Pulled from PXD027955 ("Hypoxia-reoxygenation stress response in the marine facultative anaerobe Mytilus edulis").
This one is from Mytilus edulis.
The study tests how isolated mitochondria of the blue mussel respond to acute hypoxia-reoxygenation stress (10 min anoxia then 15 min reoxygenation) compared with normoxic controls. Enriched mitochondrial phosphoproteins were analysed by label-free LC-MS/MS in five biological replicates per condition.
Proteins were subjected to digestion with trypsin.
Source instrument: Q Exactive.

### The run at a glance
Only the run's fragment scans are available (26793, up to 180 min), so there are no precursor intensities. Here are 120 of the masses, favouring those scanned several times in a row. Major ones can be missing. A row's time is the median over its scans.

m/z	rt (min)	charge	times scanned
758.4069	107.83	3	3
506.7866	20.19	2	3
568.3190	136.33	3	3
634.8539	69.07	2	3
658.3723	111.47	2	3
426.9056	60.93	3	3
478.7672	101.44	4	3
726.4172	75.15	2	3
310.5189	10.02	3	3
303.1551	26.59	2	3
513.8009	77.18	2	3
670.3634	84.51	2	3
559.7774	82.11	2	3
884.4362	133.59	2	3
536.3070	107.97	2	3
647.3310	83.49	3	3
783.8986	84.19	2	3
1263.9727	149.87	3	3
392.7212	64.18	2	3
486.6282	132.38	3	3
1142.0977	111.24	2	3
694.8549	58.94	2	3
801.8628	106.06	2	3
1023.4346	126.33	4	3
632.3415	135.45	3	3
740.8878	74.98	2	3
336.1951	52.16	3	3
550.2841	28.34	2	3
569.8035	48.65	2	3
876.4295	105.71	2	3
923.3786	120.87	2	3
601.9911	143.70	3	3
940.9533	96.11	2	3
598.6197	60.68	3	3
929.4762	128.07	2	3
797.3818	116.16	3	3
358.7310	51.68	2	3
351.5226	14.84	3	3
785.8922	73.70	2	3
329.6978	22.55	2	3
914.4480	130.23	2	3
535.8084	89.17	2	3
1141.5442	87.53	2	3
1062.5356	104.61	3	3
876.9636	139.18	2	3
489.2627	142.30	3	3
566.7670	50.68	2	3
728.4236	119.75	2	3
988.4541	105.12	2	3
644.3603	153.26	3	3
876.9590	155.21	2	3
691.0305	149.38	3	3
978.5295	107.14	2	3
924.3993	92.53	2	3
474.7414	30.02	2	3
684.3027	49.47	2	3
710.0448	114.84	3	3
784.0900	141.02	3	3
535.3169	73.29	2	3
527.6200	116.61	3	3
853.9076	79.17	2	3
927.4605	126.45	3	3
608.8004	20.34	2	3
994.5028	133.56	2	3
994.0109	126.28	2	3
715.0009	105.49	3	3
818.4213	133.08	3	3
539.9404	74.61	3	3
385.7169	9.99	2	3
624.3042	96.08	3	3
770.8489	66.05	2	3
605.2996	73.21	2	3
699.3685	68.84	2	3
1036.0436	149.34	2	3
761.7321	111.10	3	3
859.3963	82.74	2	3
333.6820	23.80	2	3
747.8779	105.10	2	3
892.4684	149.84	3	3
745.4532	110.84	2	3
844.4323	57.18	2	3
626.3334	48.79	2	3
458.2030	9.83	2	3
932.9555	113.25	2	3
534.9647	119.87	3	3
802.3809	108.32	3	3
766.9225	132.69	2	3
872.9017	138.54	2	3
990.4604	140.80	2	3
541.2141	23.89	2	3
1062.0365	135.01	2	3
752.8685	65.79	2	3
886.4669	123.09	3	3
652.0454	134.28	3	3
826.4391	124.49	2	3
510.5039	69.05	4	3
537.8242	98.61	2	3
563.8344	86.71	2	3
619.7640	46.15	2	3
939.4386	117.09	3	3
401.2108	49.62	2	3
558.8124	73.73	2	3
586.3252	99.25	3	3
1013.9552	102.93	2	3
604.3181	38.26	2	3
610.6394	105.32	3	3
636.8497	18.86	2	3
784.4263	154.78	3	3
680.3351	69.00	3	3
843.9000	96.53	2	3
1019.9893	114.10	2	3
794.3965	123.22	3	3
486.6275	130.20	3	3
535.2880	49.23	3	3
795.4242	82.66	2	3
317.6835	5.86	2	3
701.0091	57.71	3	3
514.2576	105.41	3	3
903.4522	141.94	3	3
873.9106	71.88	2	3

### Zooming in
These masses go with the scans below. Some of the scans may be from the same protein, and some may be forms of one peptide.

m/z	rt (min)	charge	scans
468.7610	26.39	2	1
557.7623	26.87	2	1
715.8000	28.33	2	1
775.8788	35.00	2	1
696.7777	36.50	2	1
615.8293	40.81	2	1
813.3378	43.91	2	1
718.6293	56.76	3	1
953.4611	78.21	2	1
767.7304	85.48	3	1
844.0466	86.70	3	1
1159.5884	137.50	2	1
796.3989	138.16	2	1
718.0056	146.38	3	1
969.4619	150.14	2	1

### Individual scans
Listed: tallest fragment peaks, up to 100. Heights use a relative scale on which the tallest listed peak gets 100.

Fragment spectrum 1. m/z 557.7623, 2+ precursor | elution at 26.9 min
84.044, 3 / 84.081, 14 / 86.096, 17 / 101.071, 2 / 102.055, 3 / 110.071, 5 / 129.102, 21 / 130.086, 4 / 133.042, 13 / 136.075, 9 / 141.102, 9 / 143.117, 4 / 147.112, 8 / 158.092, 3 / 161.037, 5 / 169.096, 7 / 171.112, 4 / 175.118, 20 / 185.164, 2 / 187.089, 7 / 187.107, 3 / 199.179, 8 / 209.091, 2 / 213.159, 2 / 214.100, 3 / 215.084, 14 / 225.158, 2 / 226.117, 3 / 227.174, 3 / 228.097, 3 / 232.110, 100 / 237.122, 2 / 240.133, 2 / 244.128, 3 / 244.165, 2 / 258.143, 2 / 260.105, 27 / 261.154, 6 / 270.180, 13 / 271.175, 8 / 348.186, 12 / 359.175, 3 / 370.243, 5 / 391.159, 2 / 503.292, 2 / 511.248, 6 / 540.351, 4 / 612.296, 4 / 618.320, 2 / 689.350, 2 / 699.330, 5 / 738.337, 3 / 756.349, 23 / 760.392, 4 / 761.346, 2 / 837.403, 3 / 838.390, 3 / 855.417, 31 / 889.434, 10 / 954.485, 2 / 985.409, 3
Ions assigned: Imm-K-NH3 (84.08), y1-H2O (129.10), y1-NH3 (130.09), a1 (133.04), Imm-Y (136.08), y1 (147.11), a2 (232.11), y2-NH3 (244.13), b2 (260.11), y2 (261.15), y3 (348.19), b3 (359.18), y4 (511.25), y5 (612.30), y6 (699.33), y7-H2O (738.34), y7 (756.35), y8-H2O (837.40), y8-NH3 (838.39), y8 (855.42), y9 (954.49)
Putative peptide: C[Carbamidomethyl]VVGSTYSNK (prob. 99%)

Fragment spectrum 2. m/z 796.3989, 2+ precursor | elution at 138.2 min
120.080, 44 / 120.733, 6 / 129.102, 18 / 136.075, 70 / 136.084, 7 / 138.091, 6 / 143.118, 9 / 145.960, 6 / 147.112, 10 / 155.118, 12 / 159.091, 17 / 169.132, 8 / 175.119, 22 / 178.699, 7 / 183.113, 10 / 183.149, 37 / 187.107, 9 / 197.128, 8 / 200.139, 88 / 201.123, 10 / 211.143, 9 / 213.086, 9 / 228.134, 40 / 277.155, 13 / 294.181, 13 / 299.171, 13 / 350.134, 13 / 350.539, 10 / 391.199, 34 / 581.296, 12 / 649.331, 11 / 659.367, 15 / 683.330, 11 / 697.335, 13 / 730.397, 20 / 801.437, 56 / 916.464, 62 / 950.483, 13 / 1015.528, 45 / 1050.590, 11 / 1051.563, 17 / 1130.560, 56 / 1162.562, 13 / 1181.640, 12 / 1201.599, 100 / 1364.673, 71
Ions assigned: Imm-Y (136.08), Imm-W (159.09), y1 (175.12), a2 (200.14), b2 (228.13), internal LY (277.16), internal NAL (299.17), internal YAD (350.13), b3 (391.20), y5 (659.37), y6 (730.40), y7 (801.44), y8 (916.46), y9 (1015.53), y10 (1130.56), y11 (1201.60), y12 (1364.67)
Putative peptide: NLYADVDAAWNALR (prob. 99%)

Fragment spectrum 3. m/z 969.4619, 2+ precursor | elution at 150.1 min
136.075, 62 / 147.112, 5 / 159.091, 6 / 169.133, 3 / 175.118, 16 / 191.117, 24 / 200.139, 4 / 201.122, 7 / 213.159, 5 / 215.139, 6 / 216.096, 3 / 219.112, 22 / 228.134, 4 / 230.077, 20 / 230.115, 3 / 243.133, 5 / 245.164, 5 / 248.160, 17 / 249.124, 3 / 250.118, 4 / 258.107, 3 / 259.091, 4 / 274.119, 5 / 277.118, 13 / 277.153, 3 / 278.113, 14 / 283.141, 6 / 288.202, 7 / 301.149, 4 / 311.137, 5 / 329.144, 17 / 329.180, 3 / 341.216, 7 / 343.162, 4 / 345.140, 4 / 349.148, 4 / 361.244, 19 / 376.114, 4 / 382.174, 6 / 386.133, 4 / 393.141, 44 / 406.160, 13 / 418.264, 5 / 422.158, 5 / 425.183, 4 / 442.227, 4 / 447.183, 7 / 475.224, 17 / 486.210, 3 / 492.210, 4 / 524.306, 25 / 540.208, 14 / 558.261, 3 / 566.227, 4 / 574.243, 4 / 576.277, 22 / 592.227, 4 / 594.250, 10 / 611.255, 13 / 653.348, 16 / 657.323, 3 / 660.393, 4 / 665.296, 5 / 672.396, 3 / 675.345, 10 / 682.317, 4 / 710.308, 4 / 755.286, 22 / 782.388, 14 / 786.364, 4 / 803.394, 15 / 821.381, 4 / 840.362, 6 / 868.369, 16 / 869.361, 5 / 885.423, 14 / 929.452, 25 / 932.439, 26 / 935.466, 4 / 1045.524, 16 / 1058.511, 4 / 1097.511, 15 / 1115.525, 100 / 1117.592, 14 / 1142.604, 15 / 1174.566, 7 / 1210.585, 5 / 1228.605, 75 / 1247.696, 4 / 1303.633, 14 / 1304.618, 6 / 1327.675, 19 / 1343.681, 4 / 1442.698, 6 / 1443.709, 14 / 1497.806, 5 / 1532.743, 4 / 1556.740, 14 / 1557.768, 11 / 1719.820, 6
Ions assigned: Imm-Y (136.08), y1 (147.11), a2 (191.12), internal VL (213.16), internal IT (215.14), b2 (219.11), internal ND (230.08), y2 (248.16), internal EF-CO (249.12), internal YN-CO (250.12), internal EE (259.09), internal EF (277.12), internal YI (277.15), internal YN (278.11), internal FY-CO (283.14), internal FY (311.14), internal NDV (329.14), y3 (361.24), b3 (382.17), internal YND (393.14), internal EFE (406.16), internal FYN (425.18), internal NDVL (442.23), internal YNDV (492.21), y4 (524.31), internal FYND (540.21), y9^2+ (558.26), y5 (653.35), a6 (682.32), b6 (710.31), y6 (782.39), y7 (929.45), y8 (1058.51), y9-H2O (1097.51), y9 (1115.53), y10-H2O (1210.59), y10 (1228.61), y11 (1327.68), y12 (1442.70), y13 (1556.74), y14 (1719.82)
Putative peptide: AFYNDVLGEFEEYITK (prob. 99%)

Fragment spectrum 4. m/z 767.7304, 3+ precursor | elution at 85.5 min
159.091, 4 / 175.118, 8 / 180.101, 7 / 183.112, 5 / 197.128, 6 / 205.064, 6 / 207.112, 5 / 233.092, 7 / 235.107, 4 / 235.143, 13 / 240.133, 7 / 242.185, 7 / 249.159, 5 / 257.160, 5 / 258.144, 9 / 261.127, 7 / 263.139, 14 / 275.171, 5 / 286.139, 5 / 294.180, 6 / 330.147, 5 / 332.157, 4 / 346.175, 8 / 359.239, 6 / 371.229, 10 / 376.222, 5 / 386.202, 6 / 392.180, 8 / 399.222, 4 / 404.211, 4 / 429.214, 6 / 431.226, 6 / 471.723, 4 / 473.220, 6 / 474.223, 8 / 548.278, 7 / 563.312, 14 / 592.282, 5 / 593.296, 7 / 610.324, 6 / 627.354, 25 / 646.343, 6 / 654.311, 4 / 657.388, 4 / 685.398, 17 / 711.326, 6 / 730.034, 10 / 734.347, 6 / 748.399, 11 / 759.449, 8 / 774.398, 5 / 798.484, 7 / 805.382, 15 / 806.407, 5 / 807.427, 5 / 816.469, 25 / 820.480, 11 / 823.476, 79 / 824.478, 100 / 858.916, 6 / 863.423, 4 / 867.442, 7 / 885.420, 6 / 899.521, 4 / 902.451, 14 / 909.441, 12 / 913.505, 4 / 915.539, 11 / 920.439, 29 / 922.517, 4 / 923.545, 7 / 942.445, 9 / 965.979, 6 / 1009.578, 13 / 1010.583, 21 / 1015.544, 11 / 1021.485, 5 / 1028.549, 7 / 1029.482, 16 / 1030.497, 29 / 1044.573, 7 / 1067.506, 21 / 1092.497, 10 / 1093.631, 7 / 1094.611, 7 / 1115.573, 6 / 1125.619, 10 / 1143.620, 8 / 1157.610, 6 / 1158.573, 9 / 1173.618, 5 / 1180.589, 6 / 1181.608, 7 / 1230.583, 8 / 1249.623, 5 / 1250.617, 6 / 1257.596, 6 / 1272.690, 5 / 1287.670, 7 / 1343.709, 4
Ions assigned: b2 (242.19), y2-H2O (257.16), y2-NH3 (258.14), y2 (275.17), b3 (371.23), y3-H2O (386.20), y3 (404.21), y9-H2O^2+ (563.31), y5 (646.34), y18^3+ (730.03), y6 (774.40), y14^2+ (858.92), y7-NH3 (885.42), y7 (902.45), y15^2+ (909.44), y16^2+ (965.98), y8 (1015.54), y17-H2O^2+ (1021.49), y17^2+ (1030.50), y9-H2O (1125.62), y9 (1143.62), b10 (1158.57), y10 (1272.69), y11 (1343.71)
Putative peptide: IKEITDEEAEKIQQEIEQK (prob. 99%)

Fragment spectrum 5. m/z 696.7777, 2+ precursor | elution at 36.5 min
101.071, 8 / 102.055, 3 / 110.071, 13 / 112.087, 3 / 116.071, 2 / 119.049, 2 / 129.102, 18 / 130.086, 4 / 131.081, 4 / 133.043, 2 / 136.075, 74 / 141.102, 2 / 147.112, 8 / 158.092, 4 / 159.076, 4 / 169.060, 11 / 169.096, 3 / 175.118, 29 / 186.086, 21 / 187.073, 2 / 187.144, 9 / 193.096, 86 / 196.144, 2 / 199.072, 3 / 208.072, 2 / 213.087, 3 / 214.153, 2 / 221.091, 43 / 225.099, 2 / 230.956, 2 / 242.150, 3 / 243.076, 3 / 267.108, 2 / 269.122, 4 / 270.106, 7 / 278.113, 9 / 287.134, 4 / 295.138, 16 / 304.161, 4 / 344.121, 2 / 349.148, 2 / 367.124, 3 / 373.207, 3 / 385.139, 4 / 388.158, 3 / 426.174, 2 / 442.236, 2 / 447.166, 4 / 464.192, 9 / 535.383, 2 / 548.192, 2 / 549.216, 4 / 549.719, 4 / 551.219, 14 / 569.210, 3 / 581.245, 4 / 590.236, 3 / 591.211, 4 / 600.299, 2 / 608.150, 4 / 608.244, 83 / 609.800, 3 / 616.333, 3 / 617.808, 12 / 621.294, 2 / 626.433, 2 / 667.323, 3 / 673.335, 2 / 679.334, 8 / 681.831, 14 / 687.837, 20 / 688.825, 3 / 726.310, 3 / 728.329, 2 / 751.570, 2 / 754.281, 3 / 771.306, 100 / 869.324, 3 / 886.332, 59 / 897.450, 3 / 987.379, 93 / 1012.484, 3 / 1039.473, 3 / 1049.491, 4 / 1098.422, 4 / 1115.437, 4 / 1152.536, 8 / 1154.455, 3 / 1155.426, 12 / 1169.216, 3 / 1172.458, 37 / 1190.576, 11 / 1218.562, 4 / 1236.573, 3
Ions assigned: Imm-Q (101.07), Imm-E (102.06), Imm-R-NH3 (112.09), Imm-C(cam) (133.04), Imm-Y (136.08), y1-NH3 (158.09), y1 (175.12), internal GQ (186.09), a2 (193.10), b2 (221.09), b3 (278.11), y2-NH3 (287.13), y2 (304.16), internal YGQ (349.15), b4-H2O (388.16), y3-NH3 (447.17), y3 (464.19), y9-H2O^2+ (549.22), y9-H2O^2+ isotope (549.72), y4 (551.22), y5-H2O (590.24), y5-NH3 (591.21), y5 (608.24), y6-NH3 (754.28), y6 (771.31), y7 (886.33), y8 (987.38), y9 (1115.44), y10-H2O (1154.46), y10-NH3 (1155.43), y10 (1172.46)
Putative peptide: GYGQTDYGSC[Carbamidomethyl]ER (prob. 99%)

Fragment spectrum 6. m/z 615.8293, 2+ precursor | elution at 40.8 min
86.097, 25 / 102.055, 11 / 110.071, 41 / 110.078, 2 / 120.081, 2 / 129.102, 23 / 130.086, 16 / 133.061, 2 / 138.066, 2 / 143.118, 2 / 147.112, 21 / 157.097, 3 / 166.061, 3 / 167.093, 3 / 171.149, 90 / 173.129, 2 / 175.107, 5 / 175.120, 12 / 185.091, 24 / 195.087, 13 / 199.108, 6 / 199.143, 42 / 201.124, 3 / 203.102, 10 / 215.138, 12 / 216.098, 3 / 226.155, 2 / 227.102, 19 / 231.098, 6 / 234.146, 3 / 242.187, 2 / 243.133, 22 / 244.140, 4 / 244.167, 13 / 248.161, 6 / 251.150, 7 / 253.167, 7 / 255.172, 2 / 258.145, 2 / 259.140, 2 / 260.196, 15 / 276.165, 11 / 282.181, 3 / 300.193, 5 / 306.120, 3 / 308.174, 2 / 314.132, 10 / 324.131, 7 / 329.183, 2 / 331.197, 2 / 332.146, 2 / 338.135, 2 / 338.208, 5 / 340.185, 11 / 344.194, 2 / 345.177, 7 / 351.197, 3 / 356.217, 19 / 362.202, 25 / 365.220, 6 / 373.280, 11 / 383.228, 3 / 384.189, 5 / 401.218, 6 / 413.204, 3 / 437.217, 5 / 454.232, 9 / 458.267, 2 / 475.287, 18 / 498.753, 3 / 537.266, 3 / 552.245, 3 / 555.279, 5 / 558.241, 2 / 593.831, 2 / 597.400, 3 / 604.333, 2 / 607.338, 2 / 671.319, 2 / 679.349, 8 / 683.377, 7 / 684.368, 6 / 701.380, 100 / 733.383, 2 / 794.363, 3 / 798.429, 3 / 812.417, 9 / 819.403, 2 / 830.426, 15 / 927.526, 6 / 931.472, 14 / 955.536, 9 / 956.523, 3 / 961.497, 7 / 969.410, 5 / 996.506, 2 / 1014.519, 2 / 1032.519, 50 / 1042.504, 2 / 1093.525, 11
Ions assigned: Imm-L/I (86.10), Imm-E (102.06), y1-H2O (129.10), y1-NH3 (130.09), y1 (147.11), a2 (171.15), internal VT-CO (173.13), internal TT-CO (175.11), internal TT-H2O (185.09), internal EP-CO (199.11), b2 (199.14), internal VT (201.12), internal TT (203.10), internal EI-CO (215.14), internal NT (216.10), internal EP (227.10), internal TE (231.10), internal EI (243.13), y2 (248.16), b3-H2O (282.18), b3 (300.19), internal TTE-H2O (314.13), internal INT (329.18), internal TTE (332.15), internal PEI (340.19), y3-H2O (344.19), y3-NH3 (345.18), y6^2+ (351.20), y3 (362.20), b4-H2O (383.23), internal PEIN (454.23), y4-NH3 (458.27), y4 (475.29), internal PEINT (555.28), y5 (604.33), y6-H2O (683.38), y6 (701.38), y7-H2O (812.42), y7 (830.43), y8 (931.47), y9-H2O (1014.52), y9 (1032.52)
Putative peptide: VVTTEPEINTK (prob. 99%)

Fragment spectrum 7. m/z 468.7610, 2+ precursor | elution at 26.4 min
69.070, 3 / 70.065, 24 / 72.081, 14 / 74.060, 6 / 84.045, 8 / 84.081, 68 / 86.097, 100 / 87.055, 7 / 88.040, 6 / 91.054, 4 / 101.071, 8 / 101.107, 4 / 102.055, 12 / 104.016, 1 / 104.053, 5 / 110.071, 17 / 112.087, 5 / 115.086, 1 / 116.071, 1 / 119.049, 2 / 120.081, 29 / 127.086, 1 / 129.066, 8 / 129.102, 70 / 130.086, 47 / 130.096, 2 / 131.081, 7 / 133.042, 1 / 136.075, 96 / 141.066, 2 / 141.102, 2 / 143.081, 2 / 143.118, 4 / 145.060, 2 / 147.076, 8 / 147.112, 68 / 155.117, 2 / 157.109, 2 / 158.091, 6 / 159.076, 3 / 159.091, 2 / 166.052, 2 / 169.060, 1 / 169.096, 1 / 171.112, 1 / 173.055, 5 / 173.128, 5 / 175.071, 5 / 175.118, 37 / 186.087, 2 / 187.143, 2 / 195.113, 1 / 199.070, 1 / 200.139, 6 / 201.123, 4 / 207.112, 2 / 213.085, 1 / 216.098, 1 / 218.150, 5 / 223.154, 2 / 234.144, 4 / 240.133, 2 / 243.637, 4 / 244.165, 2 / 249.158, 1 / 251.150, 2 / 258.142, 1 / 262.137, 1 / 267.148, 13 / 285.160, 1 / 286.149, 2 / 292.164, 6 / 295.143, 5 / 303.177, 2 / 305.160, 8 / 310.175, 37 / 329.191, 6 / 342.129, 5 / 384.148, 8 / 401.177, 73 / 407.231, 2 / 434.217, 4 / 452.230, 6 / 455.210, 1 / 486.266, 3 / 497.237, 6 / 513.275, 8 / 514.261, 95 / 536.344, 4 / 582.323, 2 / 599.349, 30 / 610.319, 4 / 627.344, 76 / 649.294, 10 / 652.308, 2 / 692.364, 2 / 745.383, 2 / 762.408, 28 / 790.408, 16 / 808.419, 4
Ions assigned: Imm-E-H2O (84.05), Imm-K-NH3 (84.08), Imm-L/I (86.10), Imm-D (88.04), Imm-K (101.11), Imm-E (102.06), Imm-R-NH3 (112.09), y1-H2O (129.10), y1-NH3 (130.09), Imm-Y (136.08), y1 (147.11), b2 (286.15), y2-H2O (292.16), y2 (310.18), b3-NH3 (384.15), b3 (401.18), a4 (486.27), b4-NH3 (497.24), b4 (514.26), y4 (536.34), a5 (599.35), b5-NH3 (610.32), b5 (627.34), y6-H2O (762.41), b6 (790.41)
Putative peptide: REDIIYK (prob. 95%)

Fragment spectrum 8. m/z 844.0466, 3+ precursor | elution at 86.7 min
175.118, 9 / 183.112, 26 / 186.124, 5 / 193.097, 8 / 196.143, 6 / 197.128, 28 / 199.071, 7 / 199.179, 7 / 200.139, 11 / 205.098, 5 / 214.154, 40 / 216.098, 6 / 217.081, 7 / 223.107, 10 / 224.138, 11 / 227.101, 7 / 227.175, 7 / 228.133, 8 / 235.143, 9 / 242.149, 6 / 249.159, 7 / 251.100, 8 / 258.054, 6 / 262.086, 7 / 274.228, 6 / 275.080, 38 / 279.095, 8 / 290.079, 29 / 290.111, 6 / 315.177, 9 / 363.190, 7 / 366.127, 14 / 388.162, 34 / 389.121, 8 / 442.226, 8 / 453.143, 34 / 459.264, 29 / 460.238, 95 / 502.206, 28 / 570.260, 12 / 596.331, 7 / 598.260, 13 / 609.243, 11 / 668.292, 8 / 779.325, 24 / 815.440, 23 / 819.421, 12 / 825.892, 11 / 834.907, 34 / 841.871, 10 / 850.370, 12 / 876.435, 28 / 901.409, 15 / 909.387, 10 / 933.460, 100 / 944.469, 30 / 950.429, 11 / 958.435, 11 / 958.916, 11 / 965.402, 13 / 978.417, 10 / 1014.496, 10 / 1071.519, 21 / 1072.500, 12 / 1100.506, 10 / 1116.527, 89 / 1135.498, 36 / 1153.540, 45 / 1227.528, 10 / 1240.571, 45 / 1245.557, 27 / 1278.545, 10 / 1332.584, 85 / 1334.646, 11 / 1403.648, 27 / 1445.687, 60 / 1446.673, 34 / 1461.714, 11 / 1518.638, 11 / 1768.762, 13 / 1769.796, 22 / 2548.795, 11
Ions assigned: a2 (200.14), b2 (228.13), y3 (363.19), internal SYD (366.13), b3 (388.16), internal NC[Carbamidomethyl]N (389.12), y4-H2O (442.23), y4 (460.24), b4 (502.21), b5-NH3 (598.26), y8 (819.42), y9 (876.44), y10 (933.46), y18^2+ (958.44), y12 (1153.54), y13 (1240.57), y14 (1403.65), y17 (1768.76)
Putative peptide: INC[Carbamidomethyl]NIFSYDYSGYGGSSGKPSEK (prob. 99%)

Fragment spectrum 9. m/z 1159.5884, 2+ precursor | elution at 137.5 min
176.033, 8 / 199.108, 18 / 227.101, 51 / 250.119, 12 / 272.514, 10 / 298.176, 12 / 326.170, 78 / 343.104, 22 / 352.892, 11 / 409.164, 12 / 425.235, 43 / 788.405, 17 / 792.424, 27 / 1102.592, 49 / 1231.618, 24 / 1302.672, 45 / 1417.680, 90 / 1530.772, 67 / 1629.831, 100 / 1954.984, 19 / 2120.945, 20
Ions assigned: internal PE-CO (199.11), internal PE (227.10), internal PEV (326.17), internal PEVV (425.24), y10 (1102.59), y11 (1231.62), y12 (1302.67), y13 (1417.68), y14 (1530.77), y15 (1629.83), y18 (1954.98)
Putative peptide: EAYPEVVIDAETQLENGVVSR (prob. 90%)

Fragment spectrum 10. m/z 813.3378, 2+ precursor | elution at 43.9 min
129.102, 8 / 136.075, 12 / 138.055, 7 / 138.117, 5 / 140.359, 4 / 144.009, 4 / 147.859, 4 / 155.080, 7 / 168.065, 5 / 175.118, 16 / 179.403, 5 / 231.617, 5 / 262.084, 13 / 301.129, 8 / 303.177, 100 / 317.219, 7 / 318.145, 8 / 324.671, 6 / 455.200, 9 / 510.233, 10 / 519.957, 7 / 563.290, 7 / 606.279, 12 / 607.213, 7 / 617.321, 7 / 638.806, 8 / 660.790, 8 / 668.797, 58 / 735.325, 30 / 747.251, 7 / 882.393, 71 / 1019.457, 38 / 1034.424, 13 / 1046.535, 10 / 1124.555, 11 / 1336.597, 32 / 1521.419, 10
Ions assigned: Imm-Y (136.08), internal PG (155.08), y1 (175.12), a2 (262.08), internal YH (301.13), y2 (303.18), internal PGY (318.15), internal PGYH (455.20), y8^2+ (510.23), y5 (606.28), b5 (607.21), y11^2+ (668.80), y6 (735.33), y7 (882.39), y8 (1019.46), y11 (1336.60)
Putative peptide: C[Carbamidomethyl]EPGYHFESTDQR (prob. 99%)

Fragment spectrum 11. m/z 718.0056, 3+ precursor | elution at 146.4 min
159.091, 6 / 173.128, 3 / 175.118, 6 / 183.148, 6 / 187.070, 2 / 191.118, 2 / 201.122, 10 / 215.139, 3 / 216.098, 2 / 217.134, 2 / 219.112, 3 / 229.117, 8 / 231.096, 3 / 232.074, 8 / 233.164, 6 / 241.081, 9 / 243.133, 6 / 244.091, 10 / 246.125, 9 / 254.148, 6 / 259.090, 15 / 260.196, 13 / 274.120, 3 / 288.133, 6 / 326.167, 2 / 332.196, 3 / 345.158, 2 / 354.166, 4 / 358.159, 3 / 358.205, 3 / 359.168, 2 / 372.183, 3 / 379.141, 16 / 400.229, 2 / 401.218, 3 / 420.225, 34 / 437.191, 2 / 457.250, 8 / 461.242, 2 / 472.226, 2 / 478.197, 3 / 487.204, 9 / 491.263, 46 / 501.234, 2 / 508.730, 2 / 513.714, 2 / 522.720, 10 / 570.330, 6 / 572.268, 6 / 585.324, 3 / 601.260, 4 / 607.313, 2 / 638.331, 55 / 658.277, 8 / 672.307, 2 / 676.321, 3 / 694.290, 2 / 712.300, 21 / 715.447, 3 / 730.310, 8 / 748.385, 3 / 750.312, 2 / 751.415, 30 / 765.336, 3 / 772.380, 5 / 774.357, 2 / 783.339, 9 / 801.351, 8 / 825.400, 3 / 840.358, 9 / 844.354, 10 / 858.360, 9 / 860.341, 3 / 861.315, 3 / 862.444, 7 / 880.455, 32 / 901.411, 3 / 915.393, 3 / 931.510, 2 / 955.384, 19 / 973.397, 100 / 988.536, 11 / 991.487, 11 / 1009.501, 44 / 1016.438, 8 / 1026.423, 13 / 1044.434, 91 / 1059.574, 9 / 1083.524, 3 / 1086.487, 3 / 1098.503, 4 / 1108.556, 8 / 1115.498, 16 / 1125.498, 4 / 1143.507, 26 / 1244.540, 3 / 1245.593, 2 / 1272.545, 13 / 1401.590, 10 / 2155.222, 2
Ions assigned: Imm-W (159.09), internal DA (187.07), internal FA-CO (191.12), internal VE-CO (201.12), internal EL-CO (215.14), internal FA (219.11), internal VE (229.12), internal EE-CO (231.10), internal AC[Carbamidomethyl] (232.07), internal EE-H2O (241.08), internal EL (243.13), internal AGD (244.09), internal C[Carbamidomethyl]L-CO (246.13), internal EE (259.09), y2 (260.20), internal C[Carbamidomethyl]L (274.12), a2 (288.13), internal LFA (332.20), internal AC[Carbamidomethyl]L (345.16), internal VEE (358.16), internal FAC[Carbamidomethyl] (379.14), y3 (420.23), b3 (472.23), b8-H2O^2+ (478.20), b8^2+ (487.20), y4 (491.26), b9-H2O^2+ (513.71), b9^2+ (522.72), y5 (638.33), y12^2+ (676.32), b5-H2O (712.30), b5 (730.31), y6 (751.42), b6-H2O (783.34), b6 (801.35), b7-H2O (840.36), b7 (858.36), y7-H2O (862.44), y7 (880.46), b8-H2O (955.38), b8 (973.40), y8-H2O (991.49), y8 (1009.50), a9 (1016.44), b9-H2O (1026.42), b9 (1044.43), y9 (1108.56), b10-H2O (1125.50), b10 (1143.51), b11 (1272.55), b12 (1401.59)
Putative peptide: EWREEAGDAVEELFAC[Carbamidomethyl]LK (prob. 99%)

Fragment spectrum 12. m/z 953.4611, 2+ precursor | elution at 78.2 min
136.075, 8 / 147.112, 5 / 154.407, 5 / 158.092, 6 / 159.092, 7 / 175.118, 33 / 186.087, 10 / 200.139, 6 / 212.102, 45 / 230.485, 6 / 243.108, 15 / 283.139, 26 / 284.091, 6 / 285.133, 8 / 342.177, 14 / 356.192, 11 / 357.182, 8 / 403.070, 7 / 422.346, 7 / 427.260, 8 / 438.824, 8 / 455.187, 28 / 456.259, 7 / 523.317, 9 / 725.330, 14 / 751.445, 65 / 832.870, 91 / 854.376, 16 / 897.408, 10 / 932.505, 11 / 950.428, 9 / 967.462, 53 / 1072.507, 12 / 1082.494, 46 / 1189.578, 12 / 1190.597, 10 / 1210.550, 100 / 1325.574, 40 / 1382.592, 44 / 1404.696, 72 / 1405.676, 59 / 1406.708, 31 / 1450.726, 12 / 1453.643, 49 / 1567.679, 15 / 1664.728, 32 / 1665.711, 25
Ions assigned: Imm-Y (136.08), y1-NH3 (158.09), Imm-W (159.09), y1 (175.12), internal NA (186.09), internal PN (212.10), internal NAG (243.11), internal PNA (283.14), internal PNAGN[Deamidated] (455.19), y5 (725.33), y15^2+ (832.87), y6 (854.38), y7-NH3 (950.43), y7 (967.46), y8 (1082.49), y10 (1210.55), y11 (1325.57), y12 (1382.59), y13 (1453.64), y14 (1567.68), y15 (1664.73)
Putative peptide: LKPNAGN[Deamidated]GADLENYSWR (prob. 99%)

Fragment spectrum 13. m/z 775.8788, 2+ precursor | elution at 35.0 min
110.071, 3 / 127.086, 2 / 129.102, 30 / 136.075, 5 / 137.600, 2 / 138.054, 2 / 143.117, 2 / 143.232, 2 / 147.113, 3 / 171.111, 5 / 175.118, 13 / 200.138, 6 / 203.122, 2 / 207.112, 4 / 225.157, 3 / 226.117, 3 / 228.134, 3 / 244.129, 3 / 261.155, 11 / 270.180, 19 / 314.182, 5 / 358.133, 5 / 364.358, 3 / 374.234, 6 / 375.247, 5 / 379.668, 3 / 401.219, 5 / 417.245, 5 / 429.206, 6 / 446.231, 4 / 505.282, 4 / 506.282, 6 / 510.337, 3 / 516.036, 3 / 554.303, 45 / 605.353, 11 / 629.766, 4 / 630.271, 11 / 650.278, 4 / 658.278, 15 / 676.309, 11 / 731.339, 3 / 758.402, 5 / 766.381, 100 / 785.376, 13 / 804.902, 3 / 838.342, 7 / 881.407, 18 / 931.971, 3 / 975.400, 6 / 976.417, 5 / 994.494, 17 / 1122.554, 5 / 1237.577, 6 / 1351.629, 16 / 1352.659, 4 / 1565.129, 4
Ions assigned: Imm-H (110.07), y1 (175.12), b2 (200.14), b3 (314.18), internal NDQ (358.13), y3 (417.25), b4 (429.21), y4 (554.30), y11^2+ (676.31), y6 (766.38), b7 (785.38), y7 (881.41), y8 (994.49), y9 (1122.55), y10 (1237.58), y11 (1351.63)
Putative peptide: AKNDQIDPDHLER (prob. 99%)

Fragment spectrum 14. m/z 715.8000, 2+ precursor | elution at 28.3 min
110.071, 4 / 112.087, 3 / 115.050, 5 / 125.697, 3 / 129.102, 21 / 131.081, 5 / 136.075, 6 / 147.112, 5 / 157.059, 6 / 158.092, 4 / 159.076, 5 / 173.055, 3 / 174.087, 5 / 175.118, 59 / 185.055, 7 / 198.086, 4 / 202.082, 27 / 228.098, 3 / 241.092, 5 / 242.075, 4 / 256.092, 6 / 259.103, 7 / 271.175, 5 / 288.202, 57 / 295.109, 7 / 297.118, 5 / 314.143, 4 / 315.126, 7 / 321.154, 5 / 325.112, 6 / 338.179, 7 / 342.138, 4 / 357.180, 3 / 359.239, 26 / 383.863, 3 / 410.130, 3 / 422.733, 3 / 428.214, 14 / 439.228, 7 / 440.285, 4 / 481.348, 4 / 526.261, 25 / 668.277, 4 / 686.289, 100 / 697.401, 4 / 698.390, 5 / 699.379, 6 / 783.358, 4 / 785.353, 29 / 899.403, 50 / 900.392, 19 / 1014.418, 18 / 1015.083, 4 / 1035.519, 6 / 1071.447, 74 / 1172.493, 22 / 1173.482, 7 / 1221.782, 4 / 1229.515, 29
Ions assigned: Imm-R-NH3 (112.09), internal GT-CO (131.08), Imm-Y (136.08), y1-NH3 (158.09), internal GT (159.08), internal GD (173.06), a2 (174.09), y1 (175.12), b2-NH3 (185.06), b2 (202.08), b3-H2O (241.09), b3-NH3 (242.08), b3 (259.10), y2-NH3 (321.15), y2 (338.18), b4-H2O (342.14), y3 (439.23), y4 (526.26), y5-H2O (668.28), y5 (686.29), y6 (785.35), y7 (899.40), y8 (1014.42), y9 (1071.45), y10 (1172.49), y11 (1229.52)
Putative peptide: SNGTGDNVC[Carbamidomethyl]STYR (prob. 99%)

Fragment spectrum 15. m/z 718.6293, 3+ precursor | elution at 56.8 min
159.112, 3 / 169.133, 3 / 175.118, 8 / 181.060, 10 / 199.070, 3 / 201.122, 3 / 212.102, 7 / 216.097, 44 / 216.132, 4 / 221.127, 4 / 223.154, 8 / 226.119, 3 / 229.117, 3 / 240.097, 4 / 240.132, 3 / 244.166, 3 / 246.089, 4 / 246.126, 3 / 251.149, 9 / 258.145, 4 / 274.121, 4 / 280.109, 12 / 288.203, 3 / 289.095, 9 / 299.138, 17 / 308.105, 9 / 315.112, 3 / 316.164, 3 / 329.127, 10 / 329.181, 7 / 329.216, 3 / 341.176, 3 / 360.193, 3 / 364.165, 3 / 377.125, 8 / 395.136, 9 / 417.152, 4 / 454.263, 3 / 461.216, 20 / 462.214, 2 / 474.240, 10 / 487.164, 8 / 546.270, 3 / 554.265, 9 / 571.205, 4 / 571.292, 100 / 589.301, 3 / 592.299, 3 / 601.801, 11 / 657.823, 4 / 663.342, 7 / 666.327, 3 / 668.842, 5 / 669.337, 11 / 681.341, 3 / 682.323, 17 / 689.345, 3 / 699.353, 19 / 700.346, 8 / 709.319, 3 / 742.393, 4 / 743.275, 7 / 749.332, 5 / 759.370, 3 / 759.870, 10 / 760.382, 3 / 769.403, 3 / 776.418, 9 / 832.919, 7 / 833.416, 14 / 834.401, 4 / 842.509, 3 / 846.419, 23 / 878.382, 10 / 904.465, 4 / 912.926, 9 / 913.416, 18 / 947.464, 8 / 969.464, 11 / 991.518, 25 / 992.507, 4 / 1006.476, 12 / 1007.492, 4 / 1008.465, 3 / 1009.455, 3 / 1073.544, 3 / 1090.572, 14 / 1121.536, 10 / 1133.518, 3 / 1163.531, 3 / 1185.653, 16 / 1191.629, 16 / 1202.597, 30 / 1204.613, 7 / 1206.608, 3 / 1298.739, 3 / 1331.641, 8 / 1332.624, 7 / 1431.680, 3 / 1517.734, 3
Ions assigned: y1 (175.12), a2 (299.14), y3 (360.19), internal C[Carbamidomethyl]QQ (417.15), y4 (474.24), b3 (487.16), y5-NH3 (554.27), y5 (571.29), y6-NH3 (682.32), y6 (699.35), b5 (743.28), y7 (846.42), y8 (947.46), y10 (1163.53)
Putative peptide: YYC[Carbamidomethyl]QQC[Carbamidomethyl]SDTTFQPNANR as its M+1 isotope (prob. 95%)

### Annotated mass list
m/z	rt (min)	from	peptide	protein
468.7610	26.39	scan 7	REDIIYK	Uncharacterized protein (A0A8S3Q620)
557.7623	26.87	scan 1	C[Carbamidomethyl]VVGSTYSNK	Uncharacterized protein (A0A8S3Q620)
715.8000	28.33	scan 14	SNGTGDNVC[Carbamidomethyl]STYR	Uncharacterized protein (A0A8S3Q620)
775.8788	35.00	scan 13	AKNDQIDPDHLER	Uncharacterized protein (A0A8S3Q620)
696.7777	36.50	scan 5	GYGQTDYGSC[Carbamidomethyl]ER	Uncharacterized protein (A0A8S3Q620)
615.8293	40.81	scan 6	VVTTEPEINTK	Nuclear migration protein nudC (A0A8S3PMK0)
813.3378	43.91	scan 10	C[Carbamidomethyl]EPGYHFESTDQR	Uncharacterized protein (A0A8S3Q620)
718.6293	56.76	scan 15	YYC[Carbamidomethyl]QQC[Carbamidomethyl]SDTTFQPNANR as its M+1 isotope	Uncharacterized protein (A0A8S3Q620)
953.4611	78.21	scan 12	LKPNAGN[Deamidated]GADLENYSWR	Nuclear migration protein nudC (A0A8S3PMK0)
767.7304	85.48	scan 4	IKEITDEEAEKIQQEIEQK	Nuclear migration protein nudC (A0A8S3PMK0)
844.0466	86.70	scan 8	INC[Carbamidomethyl]NIFSYDYSGYGGSSGKPSEK	Protein ABHD13 (A0A8S3U7F4)
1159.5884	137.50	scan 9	EAYPEVVIDAETQLENGVVSR	Uncharacterized protein (A0A8S3Q620)
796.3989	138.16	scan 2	NLYADVDAAWNALR	Protein ABHD13 (A0A8S3U7F4)
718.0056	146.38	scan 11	EWREEAGDAVEELFAC[Carbamidomethyl]LK	Uncharacterized protein (A0A8S3Q620)
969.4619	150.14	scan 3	AFYNDVLGEFEEYITK	Ornithine aminotransferase (A0A8S3T5N3)

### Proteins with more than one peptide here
- Scans 1, 5, 7, 9, 10, 11, 13, 14 and 15: 9 peptides of Uncharacterized protein (MEDL_5060, A0A8S3Q620). These scans cover residues 39-55, 87-99, 110-131, 155-167, 226-238, 315-332, 336-342 and 349-369 of its 482 residues.
- Scans 2 and 8: 2 peptides of Protein ABHD13 (MEDL_51481, A0A8S3U7F4). These scans cover residues 118-154 of its 288 residues.
- Scans 4, 6 and 12: 3 peptides of Nuclear migration protein nudC (MEDL_232, A0A8S3PMK0). These scans cover residues 105-123, 161-177 and 259-269 of its 333 residues.